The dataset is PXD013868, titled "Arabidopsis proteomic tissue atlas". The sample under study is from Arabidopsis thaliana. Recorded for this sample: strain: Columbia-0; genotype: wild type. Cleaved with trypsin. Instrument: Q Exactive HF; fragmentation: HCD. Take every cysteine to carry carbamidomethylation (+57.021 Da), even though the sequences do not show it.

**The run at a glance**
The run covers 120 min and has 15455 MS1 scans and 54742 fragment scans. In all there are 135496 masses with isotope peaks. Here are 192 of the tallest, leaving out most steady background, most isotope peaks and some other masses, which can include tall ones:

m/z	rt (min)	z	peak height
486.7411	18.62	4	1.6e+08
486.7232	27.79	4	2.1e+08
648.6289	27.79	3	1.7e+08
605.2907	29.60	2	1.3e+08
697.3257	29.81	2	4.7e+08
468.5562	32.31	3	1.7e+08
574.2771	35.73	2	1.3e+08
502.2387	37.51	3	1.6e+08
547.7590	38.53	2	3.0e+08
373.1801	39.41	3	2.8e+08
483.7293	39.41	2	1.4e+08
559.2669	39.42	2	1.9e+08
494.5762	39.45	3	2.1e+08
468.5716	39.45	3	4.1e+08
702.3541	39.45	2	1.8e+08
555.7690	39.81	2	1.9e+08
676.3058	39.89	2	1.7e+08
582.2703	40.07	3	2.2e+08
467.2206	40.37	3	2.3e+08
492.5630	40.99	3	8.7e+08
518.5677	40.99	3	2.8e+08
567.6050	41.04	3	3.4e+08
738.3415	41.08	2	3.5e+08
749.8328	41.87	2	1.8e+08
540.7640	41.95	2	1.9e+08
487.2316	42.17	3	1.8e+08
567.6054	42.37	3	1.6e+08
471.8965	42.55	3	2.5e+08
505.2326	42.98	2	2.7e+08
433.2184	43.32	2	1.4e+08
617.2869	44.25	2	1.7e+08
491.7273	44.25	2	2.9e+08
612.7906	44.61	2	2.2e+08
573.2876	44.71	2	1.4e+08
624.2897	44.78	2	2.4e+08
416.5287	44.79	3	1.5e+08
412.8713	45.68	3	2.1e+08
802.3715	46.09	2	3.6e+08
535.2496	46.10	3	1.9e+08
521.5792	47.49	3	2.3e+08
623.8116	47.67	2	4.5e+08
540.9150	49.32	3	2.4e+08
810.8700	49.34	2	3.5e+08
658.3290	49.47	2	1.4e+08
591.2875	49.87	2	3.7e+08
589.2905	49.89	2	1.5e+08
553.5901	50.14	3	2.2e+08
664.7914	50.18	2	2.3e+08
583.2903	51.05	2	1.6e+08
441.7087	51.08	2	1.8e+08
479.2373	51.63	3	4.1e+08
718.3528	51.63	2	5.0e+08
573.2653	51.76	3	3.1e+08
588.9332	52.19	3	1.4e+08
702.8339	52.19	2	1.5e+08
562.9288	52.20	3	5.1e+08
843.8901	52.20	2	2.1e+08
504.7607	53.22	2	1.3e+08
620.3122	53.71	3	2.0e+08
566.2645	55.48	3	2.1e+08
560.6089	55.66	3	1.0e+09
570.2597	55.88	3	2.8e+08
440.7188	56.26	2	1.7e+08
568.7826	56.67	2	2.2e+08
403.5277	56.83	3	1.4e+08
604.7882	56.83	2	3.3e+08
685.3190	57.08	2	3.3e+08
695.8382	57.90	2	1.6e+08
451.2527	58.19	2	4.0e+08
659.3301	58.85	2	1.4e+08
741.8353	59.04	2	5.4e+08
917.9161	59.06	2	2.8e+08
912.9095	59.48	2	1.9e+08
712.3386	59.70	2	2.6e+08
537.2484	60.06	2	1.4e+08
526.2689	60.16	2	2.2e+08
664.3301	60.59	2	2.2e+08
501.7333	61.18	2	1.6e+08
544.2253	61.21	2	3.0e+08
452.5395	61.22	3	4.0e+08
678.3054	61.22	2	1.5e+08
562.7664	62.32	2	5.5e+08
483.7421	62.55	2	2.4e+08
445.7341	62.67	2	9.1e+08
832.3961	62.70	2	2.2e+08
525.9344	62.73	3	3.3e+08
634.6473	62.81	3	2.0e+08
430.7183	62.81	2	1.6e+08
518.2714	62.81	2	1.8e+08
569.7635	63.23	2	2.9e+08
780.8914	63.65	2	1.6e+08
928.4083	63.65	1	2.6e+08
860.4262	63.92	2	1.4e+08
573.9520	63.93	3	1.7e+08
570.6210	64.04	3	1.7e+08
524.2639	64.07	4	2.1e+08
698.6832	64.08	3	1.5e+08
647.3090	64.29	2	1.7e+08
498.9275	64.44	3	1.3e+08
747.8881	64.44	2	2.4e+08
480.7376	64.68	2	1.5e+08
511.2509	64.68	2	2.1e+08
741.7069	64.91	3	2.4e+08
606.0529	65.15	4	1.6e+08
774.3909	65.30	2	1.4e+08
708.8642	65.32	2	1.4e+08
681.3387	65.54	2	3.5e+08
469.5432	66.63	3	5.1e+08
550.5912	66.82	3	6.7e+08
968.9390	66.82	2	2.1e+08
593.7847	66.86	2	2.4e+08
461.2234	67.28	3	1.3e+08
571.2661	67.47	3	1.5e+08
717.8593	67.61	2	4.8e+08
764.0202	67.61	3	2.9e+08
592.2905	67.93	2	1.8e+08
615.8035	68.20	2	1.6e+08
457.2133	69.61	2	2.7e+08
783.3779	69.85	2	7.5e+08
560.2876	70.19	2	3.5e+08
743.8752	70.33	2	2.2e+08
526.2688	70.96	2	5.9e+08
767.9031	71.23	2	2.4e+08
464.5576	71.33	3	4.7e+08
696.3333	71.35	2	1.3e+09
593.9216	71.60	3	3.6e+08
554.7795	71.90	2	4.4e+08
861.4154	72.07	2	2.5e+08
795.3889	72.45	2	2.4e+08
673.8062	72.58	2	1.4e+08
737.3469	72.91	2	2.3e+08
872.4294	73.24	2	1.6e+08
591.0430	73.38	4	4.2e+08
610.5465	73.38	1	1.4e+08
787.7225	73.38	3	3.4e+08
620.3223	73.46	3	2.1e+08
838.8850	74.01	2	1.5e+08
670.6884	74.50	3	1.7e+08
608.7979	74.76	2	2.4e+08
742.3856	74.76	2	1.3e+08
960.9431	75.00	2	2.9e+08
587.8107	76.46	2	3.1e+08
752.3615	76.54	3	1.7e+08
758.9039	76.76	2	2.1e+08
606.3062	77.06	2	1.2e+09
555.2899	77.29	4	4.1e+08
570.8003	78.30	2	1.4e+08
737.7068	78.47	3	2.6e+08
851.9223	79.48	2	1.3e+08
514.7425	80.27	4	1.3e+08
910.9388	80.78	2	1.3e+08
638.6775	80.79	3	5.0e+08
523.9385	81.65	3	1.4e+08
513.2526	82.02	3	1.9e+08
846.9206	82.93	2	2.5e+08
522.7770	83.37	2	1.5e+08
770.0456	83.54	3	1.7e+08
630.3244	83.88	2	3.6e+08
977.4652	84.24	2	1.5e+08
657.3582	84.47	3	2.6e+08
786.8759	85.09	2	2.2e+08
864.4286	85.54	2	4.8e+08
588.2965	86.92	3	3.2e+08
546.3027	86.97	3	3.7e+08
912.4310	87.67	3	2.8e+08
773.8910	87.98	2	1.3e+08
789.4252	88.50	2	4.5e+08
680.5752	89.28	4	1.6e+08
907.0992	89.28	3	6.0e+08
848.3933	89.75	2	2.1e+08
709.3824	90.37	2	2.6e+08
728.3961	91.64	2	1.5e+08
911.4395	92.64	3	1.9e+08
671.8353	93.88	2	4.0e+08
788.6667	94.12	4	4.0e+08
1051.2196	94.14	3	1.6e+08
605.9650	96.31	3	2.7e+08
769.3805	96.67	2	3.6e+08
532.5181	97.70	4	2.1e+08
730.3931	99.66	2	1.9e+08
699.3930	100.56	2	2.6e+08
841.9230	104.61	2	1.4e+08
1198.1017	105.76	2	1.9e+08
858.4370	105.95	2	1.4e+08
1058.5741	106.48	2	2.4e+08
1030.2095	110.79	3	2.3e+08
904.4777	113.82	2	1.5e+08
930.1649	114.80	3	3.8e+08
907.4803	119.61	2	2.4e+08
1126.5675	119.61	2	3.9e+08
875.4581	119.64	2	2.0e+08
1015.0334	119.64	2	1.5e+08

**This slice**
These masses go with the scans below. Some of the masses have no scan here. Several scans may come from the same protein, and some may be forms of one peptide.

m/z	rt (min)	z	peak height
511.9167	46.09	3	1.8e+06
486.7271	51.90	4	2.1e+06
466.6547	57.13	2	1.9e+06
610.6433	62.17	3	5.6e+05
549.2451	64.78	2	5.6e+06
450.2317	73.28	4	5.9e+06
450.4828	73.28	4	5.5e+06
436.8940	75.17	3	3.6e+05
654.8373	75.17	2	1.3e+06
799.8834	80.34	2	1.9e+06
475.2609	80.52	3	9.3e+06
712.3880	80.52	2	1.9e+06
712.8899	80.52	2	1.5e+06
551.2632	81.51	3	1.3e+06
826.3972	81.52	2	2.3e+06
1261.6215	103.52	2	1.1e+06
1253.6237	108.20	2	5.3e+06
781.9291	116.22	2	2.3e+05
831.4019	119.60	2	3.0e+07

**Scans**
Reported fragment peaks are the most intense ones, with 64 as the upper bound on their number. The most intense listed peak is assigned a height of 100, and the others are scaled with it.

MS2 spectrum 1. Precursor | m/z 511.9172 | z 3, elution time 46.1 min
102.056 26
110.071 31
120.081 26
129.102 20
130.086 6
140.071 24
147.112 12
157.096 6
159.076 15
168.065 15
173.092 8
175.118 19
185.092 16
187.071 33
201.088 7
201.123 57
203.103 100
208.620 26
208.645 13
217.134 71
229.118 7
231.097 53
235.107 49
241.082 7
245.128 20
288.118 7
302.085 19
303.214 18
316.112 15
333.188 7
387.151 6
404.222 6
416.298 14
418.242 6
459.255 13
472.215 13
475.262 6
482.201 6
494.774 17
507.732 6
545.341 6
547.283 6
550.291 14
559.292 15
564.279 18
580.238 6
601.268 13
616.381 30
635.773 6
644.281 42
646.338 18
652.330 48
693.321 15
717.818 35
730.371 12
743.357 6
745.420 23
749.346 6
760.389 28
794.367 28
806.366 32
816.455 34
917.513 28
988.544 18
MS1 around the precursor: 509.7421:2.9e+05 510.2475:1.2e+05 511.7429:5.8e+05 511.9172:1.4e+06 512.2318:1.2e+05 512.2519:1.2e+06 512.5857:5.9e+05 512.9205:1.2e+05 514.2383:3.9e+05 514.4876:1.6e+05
Explained peaks:
- y1, 175.118
- y3, 416.298
- y4, 545.341
- y5, 616.381
- y6, 745.420
- y7, 816.455
- y8, 917.513
- y8(2+), 459.255
- y9, 988.544
- y9(2+), 494.774
- y10(2+), 559.292
- y12(2+), 652.330
- b2, 231.097
- b3, 288.118
- y10-H2O(2+), 550.291
- a2, 203.103
- internal-EGE, 316.112
- internal-GEEA, 387.151
- Imm-E, 102.056
First choice: TEGEEATAEAEKLR, almost certain, 99%
From: Peroxisomal and mitochondrial division factor 2 (PMD2, Q9SHJ6)

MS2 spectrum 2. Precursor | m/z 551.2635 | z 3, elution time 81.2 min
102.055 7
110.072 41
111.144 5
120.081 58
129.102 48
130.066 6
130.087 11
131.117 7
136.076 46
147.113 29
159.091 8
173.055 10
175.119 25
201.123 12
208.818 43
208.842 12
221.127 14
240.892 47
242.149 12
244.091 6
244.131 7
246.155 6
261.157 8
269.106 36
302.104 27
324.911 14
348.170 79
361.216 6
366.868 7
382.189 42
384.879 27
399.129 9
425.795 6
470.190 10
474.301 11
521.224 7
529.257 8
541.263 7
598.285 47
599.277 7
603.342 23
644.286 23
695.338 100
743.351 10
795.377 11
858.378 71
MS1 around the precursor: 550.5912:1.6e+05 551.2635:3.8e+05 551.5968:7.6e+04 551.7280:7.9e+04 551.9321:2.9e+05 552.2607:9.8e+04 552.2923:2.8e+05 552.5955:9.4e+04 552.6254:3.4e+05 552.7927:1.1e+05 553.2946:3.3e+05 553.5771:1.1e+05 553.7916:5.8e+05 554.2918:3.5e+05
Explained peaks:
- y1, 147.113
- y5, 541.263
- y6, 598.285
- y7, 695.338
- y7(2+), 348.170
- b2, 269.106
- b3, 382.189
- b4, 529.257
- b5, 644.286
- b6, 743.351
- b7, 858.378
- y1-H2O, 129.102
- y1-NH3, 130.087
- internal-LF, 261.157
- Imm-H, 110.072
- Imm-F, 120.081
- Imm-Y, 136.076
First choice: MHLFDVDVPGGSSYK, almost certain, 99%
From: Deaminated glutathione amidase, chloroplastic/cytosolic (NLP2, Q94JV5)

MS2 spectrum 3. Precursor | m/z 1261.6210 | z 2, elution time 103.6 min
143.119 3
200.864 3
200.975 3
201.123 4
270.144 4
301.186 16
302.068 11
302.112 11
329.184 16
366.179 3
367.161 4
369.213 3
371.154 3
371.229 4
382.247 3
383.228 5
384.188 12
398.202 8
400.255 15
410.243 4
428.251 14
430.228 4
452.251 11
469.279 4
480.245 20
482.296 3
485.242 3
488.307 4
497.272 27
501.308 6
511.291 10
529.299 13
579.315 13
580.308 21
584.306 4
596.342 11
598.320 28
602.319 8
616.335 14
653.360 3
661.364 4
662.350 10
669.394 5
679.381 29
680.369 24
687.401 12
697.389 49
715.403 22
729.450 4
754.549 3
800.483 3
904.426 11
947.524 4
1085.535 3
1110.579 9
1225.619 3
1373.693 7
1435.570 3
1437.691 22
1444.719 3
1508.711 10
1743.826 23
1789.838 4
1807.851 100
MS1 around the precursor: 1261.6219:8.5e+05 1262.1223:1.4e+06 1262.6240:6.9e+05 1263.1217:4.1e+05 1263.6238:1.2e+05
Explained peaks:
- y4, 488.307
- y6, 729.450
- y7, 800.483
- y8, 947.524
- y9, 1110.579
- y10, 1225.619
- y12, 1437.691
- y13, 1508.711
- y16, 1807.851
- y16(2+), 904.426
- b4, 329.184
- b5, 428.251
- b6, 529.299
- b7, 616.335
- b8, 715.403
- b12, 1085.535
- y12-CH4SO, 1373.693
- y16-H2O, 1789.838
- b5-H2O, 410.243
- b6-H2O, 511.291
- b7-H2O, 598.320
- b8-H2O, 697.389
- a4, 301.186
- a5, 400.255
- a8, 687.401
- internal-VT, 201.123
- internal-PSDA, 371.154
- internal-TGIV, 371.229
First choice: GTGIVTSVPSDAPDDYM[+15.9949]ALQDLIK, almost certain, 99%
From: Leucine--tRNA ligase, cytoplasmic (At1g09620, F4I116)

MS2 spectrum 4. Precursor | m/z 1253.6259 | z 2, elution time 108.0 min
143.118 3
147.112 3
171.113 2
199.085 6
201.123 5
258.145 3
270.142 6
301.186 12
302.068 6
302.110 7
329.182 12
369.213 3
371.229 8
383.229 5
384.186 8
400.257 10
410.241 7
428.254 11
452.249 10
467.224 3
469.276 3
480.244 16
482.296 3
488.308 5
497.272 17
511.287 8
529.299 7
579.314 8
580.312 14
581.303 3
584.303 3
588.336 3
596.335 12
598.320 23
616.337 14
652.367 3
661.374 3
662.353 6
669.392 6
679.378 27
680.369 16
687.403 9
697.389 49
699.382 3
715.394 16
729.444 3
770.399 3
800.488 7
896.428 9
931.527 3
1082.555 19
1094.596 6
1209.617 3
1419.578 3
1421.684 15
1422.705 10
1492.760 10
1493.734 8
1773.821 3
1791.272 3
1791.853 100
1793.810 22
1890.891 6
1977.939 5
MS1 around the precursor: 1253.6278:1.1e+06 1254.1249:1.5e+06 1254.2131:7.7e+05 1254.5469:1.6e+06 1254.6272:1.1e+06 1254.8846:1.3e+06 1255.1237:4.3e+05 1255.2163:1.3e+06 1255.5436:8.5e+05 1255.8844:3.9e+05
Relative to scan 3, the neutral mass is about 15.99 Da lighter. The peaks in common include that scan's b4, b5, b6, b7, b8, y4, y6 and y7. Moved by the same mass: scan 3's y8 to 931.527, y9 to 1094.596, y10 to 1209.617, y12 to 1421.684, y16 to 1791.853.
Explained peaks:
- y1, 147.112
- y4, 488.308
- y6, 729.444
- y7, 800.488
- y8, 931.527
- y9, 1094.596
- y10, 1209.617
- y12, 1421.684
- y13, 1492.760
- y16, 1791.853
- y16(2+), 896.428
- y18, 1977.939
- b4, 329.182
- b5, 428.254
- b6, 529.299
- b7, 616.337
- b8, 715.394
- b19, 1890.891
- y16-H2O, 1773.821
- b5-H2O, 410.241
- b6-H2O, 511.287
- b7-H2O, 598.320
- b8-H2O, 697.389
- a4, 301.186
- a5, 400.257
- a7, 588.336
- a8, 687.403
- internal-GI-CO, 143.118
- internal-GI, 171.113
- internal-VT, 201.123
- internal-TGIV, 371.229
First choice: GTGIVTSVPSDAPDDYMALQDLIK, almost certain, 99%
From: Leucine--tRNA ligase, cytoplasmic (At1g09620, F4I116)

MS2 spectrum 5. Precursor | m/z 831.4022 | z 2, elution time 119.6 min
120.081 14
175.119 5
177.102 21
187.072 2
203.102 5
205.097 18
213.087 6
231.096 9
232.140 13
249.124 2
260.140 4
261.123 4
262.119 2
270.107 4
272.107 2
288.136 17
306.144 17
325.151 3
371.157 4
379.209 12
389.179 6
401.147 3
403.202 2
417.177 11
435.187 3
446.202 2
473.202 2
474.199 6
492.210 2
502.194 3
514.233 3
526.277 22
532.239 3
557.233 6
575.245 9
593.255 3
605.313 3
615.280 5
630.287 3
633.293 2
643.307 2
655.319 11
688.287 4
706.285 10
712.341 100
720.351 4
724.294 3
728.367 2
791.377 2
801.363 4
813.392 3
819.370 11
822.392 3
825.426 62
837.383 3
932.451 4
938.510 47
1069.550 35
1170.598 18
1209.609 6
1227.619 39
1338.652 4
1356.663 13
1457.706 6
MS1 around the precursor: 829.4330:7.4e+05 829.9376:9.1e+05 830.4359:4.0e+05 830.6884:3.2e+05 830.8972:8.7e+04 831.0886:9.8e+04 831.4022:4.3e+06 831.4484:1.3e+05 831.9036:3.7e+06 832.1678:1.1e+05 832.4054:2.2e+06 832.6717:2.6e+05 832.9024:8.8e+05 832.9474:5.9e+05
Explained peaks:
- y1, 175.119
- y2, 232.140
- y3, 379.209
- y4, 526.277
- y5, 655.319
- y6, 712.341
- y7, 825.426
- y8, 938.510
- y9, 1069.550
- y10, 1170.598
- y11, 1227.619
- y12, 1356.663
- y13, 1457.706
- b2, 205.097
- b3, 306.144
- b4, 435.187
- b5, 492.210
- b6, 593.255
- b7, 724.294
- b8, 837.383
- y11-H2O, 1209.609
- y11-H2O(2+), 605.313
- y12-H2O, 1338.652
- y13-H2O(2+), 720.351
- b3-H2O, 288.136
- b4-H2O, 417.177
- b5-H2O, 474.199
- b6-H2O, 575.245
- b7-H2O, 706.285
- b8-H2O, 819.370
- b9-H2O, 932.451
- a2, 177.102
- precursor-H2O(2+), 822.392
- internal-EG, 187.072
- internal-TE-CO, 203.102
- internal-TE-H2O, 213.087
- internal-TE, 231.096
- internal-FT, 249.124
- internal-GTML, 403.202
- Imm-F, 120.081
First choice: GFTEGTMLIGEFFGR, almost certain, 99%
From: Leucine--tRNA ligase, cytoplasmic (At1g09620, F4I116)

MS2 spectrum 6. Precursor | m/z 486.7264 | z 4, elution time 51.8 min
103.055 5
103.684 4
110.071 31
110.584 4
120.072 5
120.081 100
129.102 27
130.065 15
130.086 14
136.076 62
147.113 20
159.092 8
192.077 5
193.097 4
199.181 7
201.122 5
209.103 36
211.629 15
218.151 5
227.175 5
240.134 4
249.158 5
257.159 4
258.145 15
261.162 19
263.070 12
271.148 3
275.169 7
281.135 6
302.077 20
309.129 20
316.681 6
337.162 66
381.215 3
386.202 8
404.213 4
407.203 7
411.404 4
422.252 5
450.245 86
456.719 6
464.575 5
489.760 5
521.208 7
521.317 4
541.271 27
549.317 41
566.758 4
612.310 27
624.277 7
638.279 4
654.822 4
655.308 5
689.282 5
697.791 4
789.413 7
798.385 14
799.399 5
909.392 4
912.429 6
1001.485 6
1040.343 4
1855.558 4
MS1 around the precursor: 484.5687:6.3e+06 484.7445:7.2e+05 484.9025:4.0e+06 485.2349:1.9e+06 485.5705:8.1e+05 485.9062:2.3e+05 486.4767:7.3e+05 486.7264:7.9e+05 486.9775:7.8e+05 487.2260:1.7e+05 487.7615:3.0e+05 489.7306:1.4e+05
Explained peaks: nothing assigned
First choice: unidentified

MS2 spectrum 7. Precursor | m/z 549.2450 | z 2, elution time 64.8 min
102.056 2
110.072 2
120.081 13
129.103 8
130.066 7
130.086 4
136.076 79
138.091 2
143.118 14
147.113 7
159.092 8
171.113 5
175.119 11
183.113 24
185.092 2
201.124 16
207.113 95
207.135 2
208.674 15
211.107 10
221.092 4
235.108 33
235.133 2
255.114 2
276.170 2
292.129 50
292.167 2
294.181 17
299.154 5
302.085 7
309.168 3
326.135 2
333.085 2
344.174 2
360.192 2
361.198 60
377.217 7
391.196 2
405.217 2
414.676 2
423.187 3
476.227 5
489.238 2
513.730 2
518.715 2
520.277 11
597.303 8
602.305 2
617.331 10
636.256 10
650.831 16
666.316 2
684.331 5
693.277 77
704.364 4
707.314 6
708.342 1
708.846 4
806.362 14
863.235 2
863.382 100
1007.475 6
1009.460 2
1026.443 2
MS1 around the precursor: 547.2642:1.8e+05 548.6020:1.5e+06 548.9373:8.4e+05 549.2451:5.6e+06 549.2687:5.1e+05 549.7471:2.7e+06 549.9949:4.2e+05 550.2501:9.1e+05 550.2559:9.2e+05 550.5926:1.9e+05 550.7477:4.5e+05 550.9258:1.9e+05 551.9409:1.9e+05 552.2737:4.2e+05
Explained peaks:
- y1, 175.119
- y2, 361.198
- y3, 476.227
- y4, 636.256
- y5, 693.277
- y6, 806.362
- y7, 863.382
- y8, 1026.443
- y8(2+), 513.730
- b2, 235.108
- b3, 292.129
- b4, 405.217
- y2-NH3, 344.174
- y7-H2O(2+), 423.187
- a2, 207.113
- a4, 377.217
- internal-GL-CO, 143.118
- internal-GL, 171.113
- internal-YG, 221.092
- internal-GCD, 333.085
- internal-YGLG, 391.196
- Imm-Y, 136.076
- Imm-W, 159.092
First choice: AYGLGCDWR, almost certain, 99%
From: Leucine--tRNA ligase, cytoplasmic (At1g09620, F4I116)

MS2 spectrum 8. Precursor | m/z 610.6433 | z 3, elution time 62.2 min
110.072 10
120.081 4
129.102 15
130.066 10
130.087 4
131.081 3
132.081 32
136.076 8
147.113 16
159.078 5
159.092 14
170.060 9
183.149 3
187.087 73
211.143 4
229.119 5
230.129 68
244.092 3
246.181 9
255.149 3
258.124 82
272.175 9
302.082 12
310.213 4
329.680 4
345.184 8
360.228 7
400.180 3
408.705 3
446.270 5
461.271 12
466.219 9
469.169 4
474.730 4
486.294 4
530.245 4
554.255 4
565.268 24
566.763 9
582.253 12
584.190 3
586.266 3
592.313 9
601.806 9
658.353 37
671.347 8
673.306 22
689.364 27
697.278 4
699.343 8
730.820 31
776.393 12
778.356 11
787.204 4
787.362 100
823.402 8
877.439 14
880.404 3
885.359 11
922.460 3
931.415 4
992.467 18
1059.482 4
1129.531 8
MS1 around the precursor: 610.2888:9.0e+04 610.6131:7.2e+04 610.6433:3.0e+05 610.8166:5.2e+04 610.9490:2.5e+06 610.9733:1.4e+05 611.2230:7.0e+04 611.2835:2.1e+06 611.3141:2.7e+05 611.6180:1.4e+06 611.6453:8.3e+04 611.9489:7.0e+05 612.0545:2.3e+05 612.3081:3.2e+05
Explained peaks:
- y4, 446.270
- y6, 658.353
- y6(2+), 329.680
- b7(2+), 408.705
- b8, 931.415
- b8(2+), 466.219
- b9, 1059.482
- b9(2+), 530.245
- Imm-H, 110.072
First choice: HEHEAVLDQIPDAVTR, highly likely, 90%
From: hypothetical protein (AT9943_LOCUS17410, A0A7G2F7Z0)
Probable second peptide in the scan: AWLDSEHDTSPMTNVK, 3+, precursor 610.95. Ions: y1 147.113, y2 246.181, b2 258.124, y4 461.271, y5 592.313, y6 689.364, y7 776.393, y8 877.439, y9 992.467, y10 1129.531

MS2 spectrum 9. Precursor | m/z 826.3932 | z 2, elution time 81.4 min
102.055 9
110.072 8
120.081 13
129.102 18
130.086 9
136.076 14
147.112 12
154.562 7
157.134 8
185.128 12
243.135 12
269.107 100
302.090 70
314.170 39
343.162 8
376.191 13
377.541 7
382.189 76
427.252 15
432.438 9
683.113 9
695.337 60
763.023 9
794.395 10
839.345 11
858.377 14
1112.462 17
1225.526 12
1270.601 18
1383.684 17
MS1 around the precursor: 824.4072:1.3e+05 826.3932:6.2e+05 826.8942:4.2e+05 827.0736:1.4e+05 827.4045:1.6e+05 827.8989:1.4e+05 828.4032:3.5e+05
Same neutral mass as scan 2, at another charge and at about the same time. Shared peaks include that scan's b2, b3, b7, y1 and y7.
Explained peaks:
- y1, 147.112
- y7, 695.337
- y8, 794.395
- y12, 1270.601
- y13, 1383.684
- b2, 269.107
- b3, 382.189
- b7, 858.377
- y1-H2O, 129.102
- y1-NH3, 130.086
- internal-VDV, 314.170
- Imm-H, 110.072
- Imm-F, 120.081
- Imm-Y, 136.076
First choice: MHLFDVDVPGGSSYK, highly likely, 90%
From: Deaminated glutathione amidase, chloroplastic/cytosolic (NLP2, Q94JV5)

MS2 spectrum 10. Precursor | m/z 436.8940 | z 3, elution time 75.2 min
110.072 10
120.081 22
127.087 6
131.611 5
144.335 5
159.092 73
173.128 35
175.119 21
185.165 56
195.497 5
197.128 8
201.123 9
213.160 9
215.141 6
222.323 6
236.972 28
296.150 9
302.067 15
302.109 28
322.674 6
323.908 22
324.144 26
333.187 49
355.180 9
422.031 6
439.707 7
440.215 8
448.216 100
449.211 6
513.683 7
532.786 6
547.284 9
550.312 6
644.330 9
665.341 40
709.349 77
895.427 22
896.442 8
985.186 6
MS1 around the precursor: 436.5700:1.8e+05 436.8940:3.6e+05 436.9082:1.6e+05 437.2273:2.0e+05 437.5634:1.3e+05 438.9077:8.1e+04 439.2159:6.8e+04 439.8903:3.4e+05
Explained peaks:
- y1, 175.119
- y3, 333.187
- y4, 448.216
- y5, 547.284
- y6, 644.330
- y6(2+), 322.674
- b2, 324.144
- b4, 550.312
- b5, 665.341
- a2, 296.150
- internal-PV, 197.128
- Imm-H, 110.072
- Imm-W, 159.092
First choice: HWILDPVDGTR, almost certain, 99%
From: Probable 3'(2'),5'-bisphosphate nucleotidase 4 (SAL4, Q84VY5)

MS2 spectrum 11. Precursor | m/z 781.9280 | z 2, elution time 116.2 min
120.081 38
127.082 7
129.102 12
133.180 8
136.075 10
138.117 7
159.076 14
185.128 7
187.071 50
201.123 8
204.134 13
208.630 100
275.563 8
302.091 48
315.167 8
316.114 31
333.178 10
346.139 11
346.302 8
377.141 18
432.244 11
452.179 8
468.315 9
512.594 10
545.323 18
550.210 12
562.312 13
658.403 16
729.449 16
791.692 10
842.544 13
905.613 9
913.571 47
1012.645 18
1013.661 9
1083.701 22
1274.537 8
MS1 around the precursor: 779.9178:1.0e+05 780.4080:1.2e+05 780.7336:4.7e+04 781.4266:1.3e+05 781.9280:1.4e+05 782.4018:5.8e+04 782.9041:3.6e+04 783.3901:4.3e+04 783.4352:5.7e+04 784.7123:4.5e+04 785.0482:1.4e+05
Explained peaks:
- y2, 204.134
- y3, 333.178
- y4, 432.244
- y5, 545.323
- y6, 658.403
- y7, 729.449
- y8, 842.544
- y9, 913.571
- y10, 1012.645
- b2, 187.071
- b3, 316.114
- b5, 550.210
- y1-H2O, 129.102
- y3-H2O, 315.167
- a2, 159.076
- internal-AL, 185.128
- Imm-Y, 136.075
First choice: GEEYAVALALLVEGK at M+1, almost certain, 99%
From: Probable 3'(2'),5'-bisphosphate nucleotidase 4 (SAL4, Q84VY5)

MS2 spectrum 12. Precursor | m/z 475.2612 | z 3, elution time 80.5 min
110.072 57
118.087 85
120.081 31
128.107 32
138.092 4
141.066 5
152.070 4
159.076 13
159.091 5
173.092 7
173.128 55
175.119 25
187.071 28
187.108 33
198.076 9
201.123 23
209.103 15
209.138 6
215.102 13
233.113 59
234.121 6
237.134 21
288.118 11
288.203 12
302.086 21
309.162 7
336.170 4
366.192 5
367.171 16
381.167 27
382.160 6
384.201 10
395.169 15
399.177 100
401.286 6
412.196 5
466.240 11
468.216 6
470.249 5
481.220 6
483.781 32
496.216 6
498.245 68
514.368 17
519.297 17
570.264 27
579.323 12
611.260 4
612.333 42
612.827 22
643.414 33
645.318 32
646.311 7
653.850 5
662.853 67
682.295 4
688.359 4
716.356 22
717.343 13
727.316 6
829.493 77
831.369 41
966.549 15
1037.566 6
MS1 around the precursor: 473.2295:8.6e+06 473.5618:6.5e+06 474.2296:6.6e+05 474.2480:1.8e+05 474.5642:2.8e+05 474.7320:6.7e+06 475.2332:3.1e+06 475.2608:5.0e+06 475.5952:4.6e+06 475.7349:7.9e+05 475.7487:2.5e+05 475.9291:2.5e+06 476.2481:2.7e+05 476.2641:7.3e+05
Explained peaks:
- y1, 175.119
- y2, 288.203
- y3, 401.286
- y4, 514.368
- y5, 643.414
- y6, 829.493
- y7, 966.549
- y7(2+), 483.781
- y8(2+), 519.297
- y10(2+), 612.333
- y11(2+), 662.853
- b2, 201.123
- y11-H2O(2+), 653.850
- a2, 173.128
- internal-TGE, 288.118
- internal-GEAH, 395.169
- Imm-H, 110.072
- Imm-W, 159.091
First choice: VTGEAHWEILLR, almost certain, 99%
From: Deaminated glutathione amidase, chloroplastic/cytosolic (NLP2, Q94JV5)
Probable second peptide in the scan: NFHVFADV, 2+, precursor 474.73. Ions: y1 118.087, y2 233.113, b3 399.177, b4 498.245, b5 645.318, b6 716.356

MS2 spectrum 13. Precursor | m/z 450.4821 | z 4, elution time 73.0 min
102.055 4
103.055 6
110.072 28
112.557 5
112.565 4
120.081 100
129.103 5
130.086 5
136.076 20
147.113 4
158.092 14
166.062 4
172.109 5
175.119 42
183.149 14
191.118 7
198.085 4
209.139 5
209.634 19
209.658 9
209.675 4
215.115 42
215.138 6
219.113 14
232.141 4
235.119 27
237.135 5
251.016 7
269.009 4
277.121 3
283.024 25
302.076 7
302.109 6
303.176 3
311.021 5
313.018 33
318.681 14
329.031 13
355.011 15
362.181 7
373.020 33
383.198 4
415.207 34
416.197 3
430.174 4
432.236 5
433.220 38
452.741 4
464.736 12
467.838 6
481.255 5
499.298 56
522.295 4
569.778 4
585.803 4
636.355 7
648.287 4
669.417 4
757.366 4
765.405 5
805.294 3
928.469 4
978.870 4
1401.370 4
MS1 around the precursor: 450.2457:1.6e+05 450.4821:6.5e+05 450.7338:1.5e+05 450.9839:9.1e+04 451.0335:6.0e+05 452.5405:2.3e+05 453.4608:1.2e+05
Explained peaks:
- y1, 175.119
- y2, 303.176
- y4, 499.298
- y5, 636.355
- y5(2+), 318.681
- y6, 765.405
- y6(2+), 383.198
- y7, 928.469
- y7(2+), 464.736
- y9(2+), 585.803
- b4, 481.255
- b6, 757.366
- y1-NH3, 158.092
- internal-HV-CO, 209.139
- internal-PH, 235.119
- internal-HV, 237.135
- internal-YEH, 430.174
- Imm-E, 102.055
- Imm-H, 110.072
- Imm-F, 120.081
- Imm-Y, 136.076
First choice: FPHVFEIYEHPVQR at M+1, almost certain, 99%
From: hypothetical protein (AT9943_LOCUS17410, A0A7G2F7Z0)

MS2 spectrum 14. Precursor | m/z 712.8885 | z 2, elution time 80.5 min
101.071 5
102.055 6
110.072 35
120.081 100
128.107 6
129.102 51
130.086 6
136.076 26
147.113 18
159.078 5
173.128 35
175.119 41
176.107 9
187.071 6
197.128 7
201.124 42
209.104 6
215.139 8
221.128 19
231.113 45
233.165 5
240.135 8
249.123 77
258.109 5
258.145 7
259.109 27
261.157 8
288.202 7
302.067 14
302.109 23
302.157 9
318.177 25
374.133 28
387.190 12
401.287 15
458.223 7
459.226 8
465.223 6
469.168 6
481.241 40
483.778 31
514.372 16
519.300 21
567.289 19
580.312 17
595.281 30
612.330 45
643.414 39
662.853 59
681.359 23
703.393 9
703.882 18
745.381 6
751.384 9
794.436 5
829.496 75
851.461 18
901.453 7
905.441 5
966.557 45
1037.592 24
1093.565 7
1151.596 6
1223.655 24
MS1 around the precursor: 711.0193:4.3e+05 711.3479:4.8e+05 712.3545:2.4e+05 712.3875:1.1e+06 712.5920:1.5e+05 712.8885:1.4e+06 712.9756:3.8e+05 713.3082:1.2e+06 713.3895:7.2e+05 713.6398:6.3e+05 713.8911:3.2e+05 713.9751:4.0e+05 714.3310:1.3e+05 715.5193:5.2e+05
Explained peaks:
- y1, 175.119
- y2, 288.202
- y3, 401.287
- y4, 514.372
- y5, 643.414
- y6, 829.496
- y7, 966.557
- y7(2+), 483.778
- y8, 1037.592
- y8(2+), 519.300
- y10, 1223.655
- y10(2+), 612.330
- y11(2+), 662.853
- b2, 201.124
- b3, 258.145
- b4, 387.190
- b5, 458.223
- b6, 595.281
- b3-H2O, 240.135
- a2, 173.128
- a6, 567.289
- precursor-H2O(2+), 703.393
- precursor-NH3(2+), 703.882
- internal-TG, 159.078
- internal-GE, 187.071
- internal-AH, 209.104
- internal-GEA, 258.109
- Imm-E, 102.055
- Imm-H, 110.072
First choice: VTGEAHWEILLR at M+1, almost certain, 99%
From: Deaminated glutathione amidase, chloroplastic/cytosolic (NLP2, Q94JV5)

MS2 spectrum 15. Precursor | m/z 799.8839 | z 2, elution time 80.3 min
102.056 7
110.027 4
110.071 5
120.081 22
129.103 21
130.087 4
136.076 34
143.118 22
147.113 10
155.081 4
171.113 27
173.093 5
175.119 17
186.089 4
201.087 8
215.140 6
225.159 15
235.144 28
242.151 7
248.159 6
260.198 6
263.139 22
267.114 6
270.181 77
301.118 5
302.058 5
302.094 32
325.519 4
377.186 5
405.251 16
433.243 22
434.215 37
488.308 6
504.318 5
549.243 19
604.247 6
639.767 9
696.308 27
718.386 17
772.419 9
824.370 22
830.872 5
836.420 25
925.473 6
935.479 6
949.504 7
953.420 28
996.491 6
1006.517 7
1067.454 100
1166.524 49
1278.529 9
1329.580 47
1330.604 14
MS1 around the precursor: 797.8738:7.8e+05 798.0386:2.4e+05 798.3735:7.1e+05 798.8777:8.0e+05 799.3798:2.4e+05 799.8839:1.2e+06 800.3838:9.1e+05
Explained peaks:
- y1, 175.119
- y3, 434.215
- y4, 549.243
- y5, 696.308
- y6, 824.370
- y7, 953.420
- y8, 1067.454
- y9, 1166.524
- y10, 1329.580
- b2, 171.113
- b3, 270.181
- b4, 433.243
- a2, 143.118
- a4, 405.251
- internal-VY-CO, 235.144
- internal-VY, 263.139
- Imm-E, 102.056
- Imm-F, 120.081
- Imm-Y, 136.076
First choice: GLVYVNEQFDGW[+15.9949]R, more likely than not, 75%
From: Leucine--tRNA ligase, cytoplasmic (At1g09620, F4I116), if the peptide is right

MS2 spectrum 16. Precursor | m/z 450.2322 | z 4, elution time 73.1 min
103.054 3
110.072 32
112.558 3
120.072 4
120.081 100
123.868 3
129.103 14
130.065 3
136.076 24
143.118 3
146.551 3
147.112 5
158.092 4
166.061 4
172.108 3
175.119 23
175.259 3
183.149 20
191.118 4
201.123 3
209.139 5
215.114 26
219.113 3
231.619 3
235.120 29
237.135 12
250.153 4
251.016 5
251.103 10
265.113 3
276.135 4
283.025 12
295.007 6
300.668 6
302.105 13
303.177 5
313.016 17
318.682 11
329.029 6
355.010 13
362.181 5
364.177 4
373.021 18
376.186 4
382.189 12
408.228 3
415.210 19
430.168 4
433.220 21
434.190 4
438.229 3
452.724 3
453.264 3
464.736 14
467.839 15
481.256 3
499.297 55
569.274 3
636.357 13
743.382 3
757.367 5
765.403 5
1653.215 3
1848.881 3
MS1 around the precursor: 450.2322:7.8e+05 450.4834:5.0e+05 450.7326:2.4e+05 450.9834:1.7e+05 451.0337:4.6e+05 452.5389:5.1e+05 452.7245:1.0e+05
Explained peaks:
- y1, 175.119
- y2, 303.177
- y4, 499.297
- y4(2+), 250.153
- y5, 636.357
- y5(2+), 318.682
- y6, 765.403
- y7(2+), 464.736
- b3, 382.189
- b4, 481.256
- b6, 757.367
- y1-NH3, 158.092
- b3-H2O, 364.177
- a4, 453.264
- internal-HV-CO, 209.139
- internal-PH, 235.120
- internal-HV, 237.135
- internal-VFE, 376.186
- Imm-H, 110.072
- Imm-F, 120.081
- Imm-Y, 136.076
First choice: FPHVFEIYEHPVQR, almost certain, 99%
From: hypothetical protein (AT9943_LOCUS17410, A0A7G2F7Z0)

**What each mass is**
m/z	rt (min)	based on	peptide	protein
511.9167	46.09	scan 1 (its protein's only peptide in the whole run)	TEGEEATAEAEKLR	PMD2 (rests on one peptide)
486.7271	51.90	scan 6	unknown	-
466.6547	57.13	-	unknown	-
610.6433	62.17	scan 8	HEHEAVLDQIPDAVTR	hypothetical protein (A0A7G2F7Z0)
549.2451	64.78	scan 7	AYGLGCDWR	At1g09620
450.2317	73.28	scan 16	FPHVFEIYEHPVQR	hypothetical protein (A0A7G2F7Z0)
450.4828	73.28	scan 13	FPHVFEIYEHPVQR at M+1	hypothetical protein (A0A7G2F7Z0)
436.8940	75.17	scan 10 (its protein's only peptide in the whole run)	HWILDPVDGTR	SAL4 (rests on one peptide)
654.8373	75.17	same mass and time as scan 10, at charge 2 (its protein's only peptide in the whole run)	HWILDPVDGTR	SAL4 (rests on one peptide)
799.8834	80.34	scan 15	GLVYVNEQFDGW[+15.9949]R (uncertain)	At1g09620, if the peptide is right
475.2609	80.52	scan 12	VTGEAHWEILLR	NLP2
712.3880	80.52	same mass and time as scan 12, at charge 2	VTGEAHWEILLR	NLP2
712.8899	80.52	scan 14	VTGEAHWEILLR at M+1	NLP2
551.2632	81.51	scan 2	MHLFDVDVPGGSSYK	NLP2
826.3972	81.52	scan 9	MHLFDVDVPGGSSYK	NLP2
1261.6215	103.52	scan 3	GTGIVTSVPSDAPDDYM[+15.9949]ALQDLIK	At1g09620
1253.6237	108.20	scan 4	GTGIVTSVPSDAPDDYMALQDLIK	At1g09620
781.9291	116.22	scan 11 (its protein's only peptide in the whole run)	GEEYAVALALLVEGK at M+1	SAL4 (rests on one peptide)
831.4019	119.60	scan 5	GFTEGTMLIGEFFGR	At1g09620

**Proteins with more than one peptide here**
- Scans 2, 9, 12 and 14: 2 peptides of Deaminated glutathione amidase, chloroplastic/cytosolic (NLP2, Q94JV5). These scans cover residues 148-162 and 218-229 of its 307 residues.
- Scans 3, 4, 5 and 7: 3 peptides of Leucine--tRNA ligase, cytoplasmic (At1g09620, F4I116). These scans cover residues 198-206, 389-412 and 474-488 of its 1091 residues. Scan 15 may belong here too.
- Scans 8, 13 and 16: 2 peptides of hypothetical protein (AT9943_LOCUS17410, A0A7G2F7Z0). These scans cover residues 782-795 and 811-826 of its 1083 residues.
- Scans 10 and 11: 2 peptides of Probable 3'(2'),5'-bisphosphate nucleotidase 4 (SAL4, Q84VY5). These scans cover residues 130-140 and 145-159 of its 345 residues.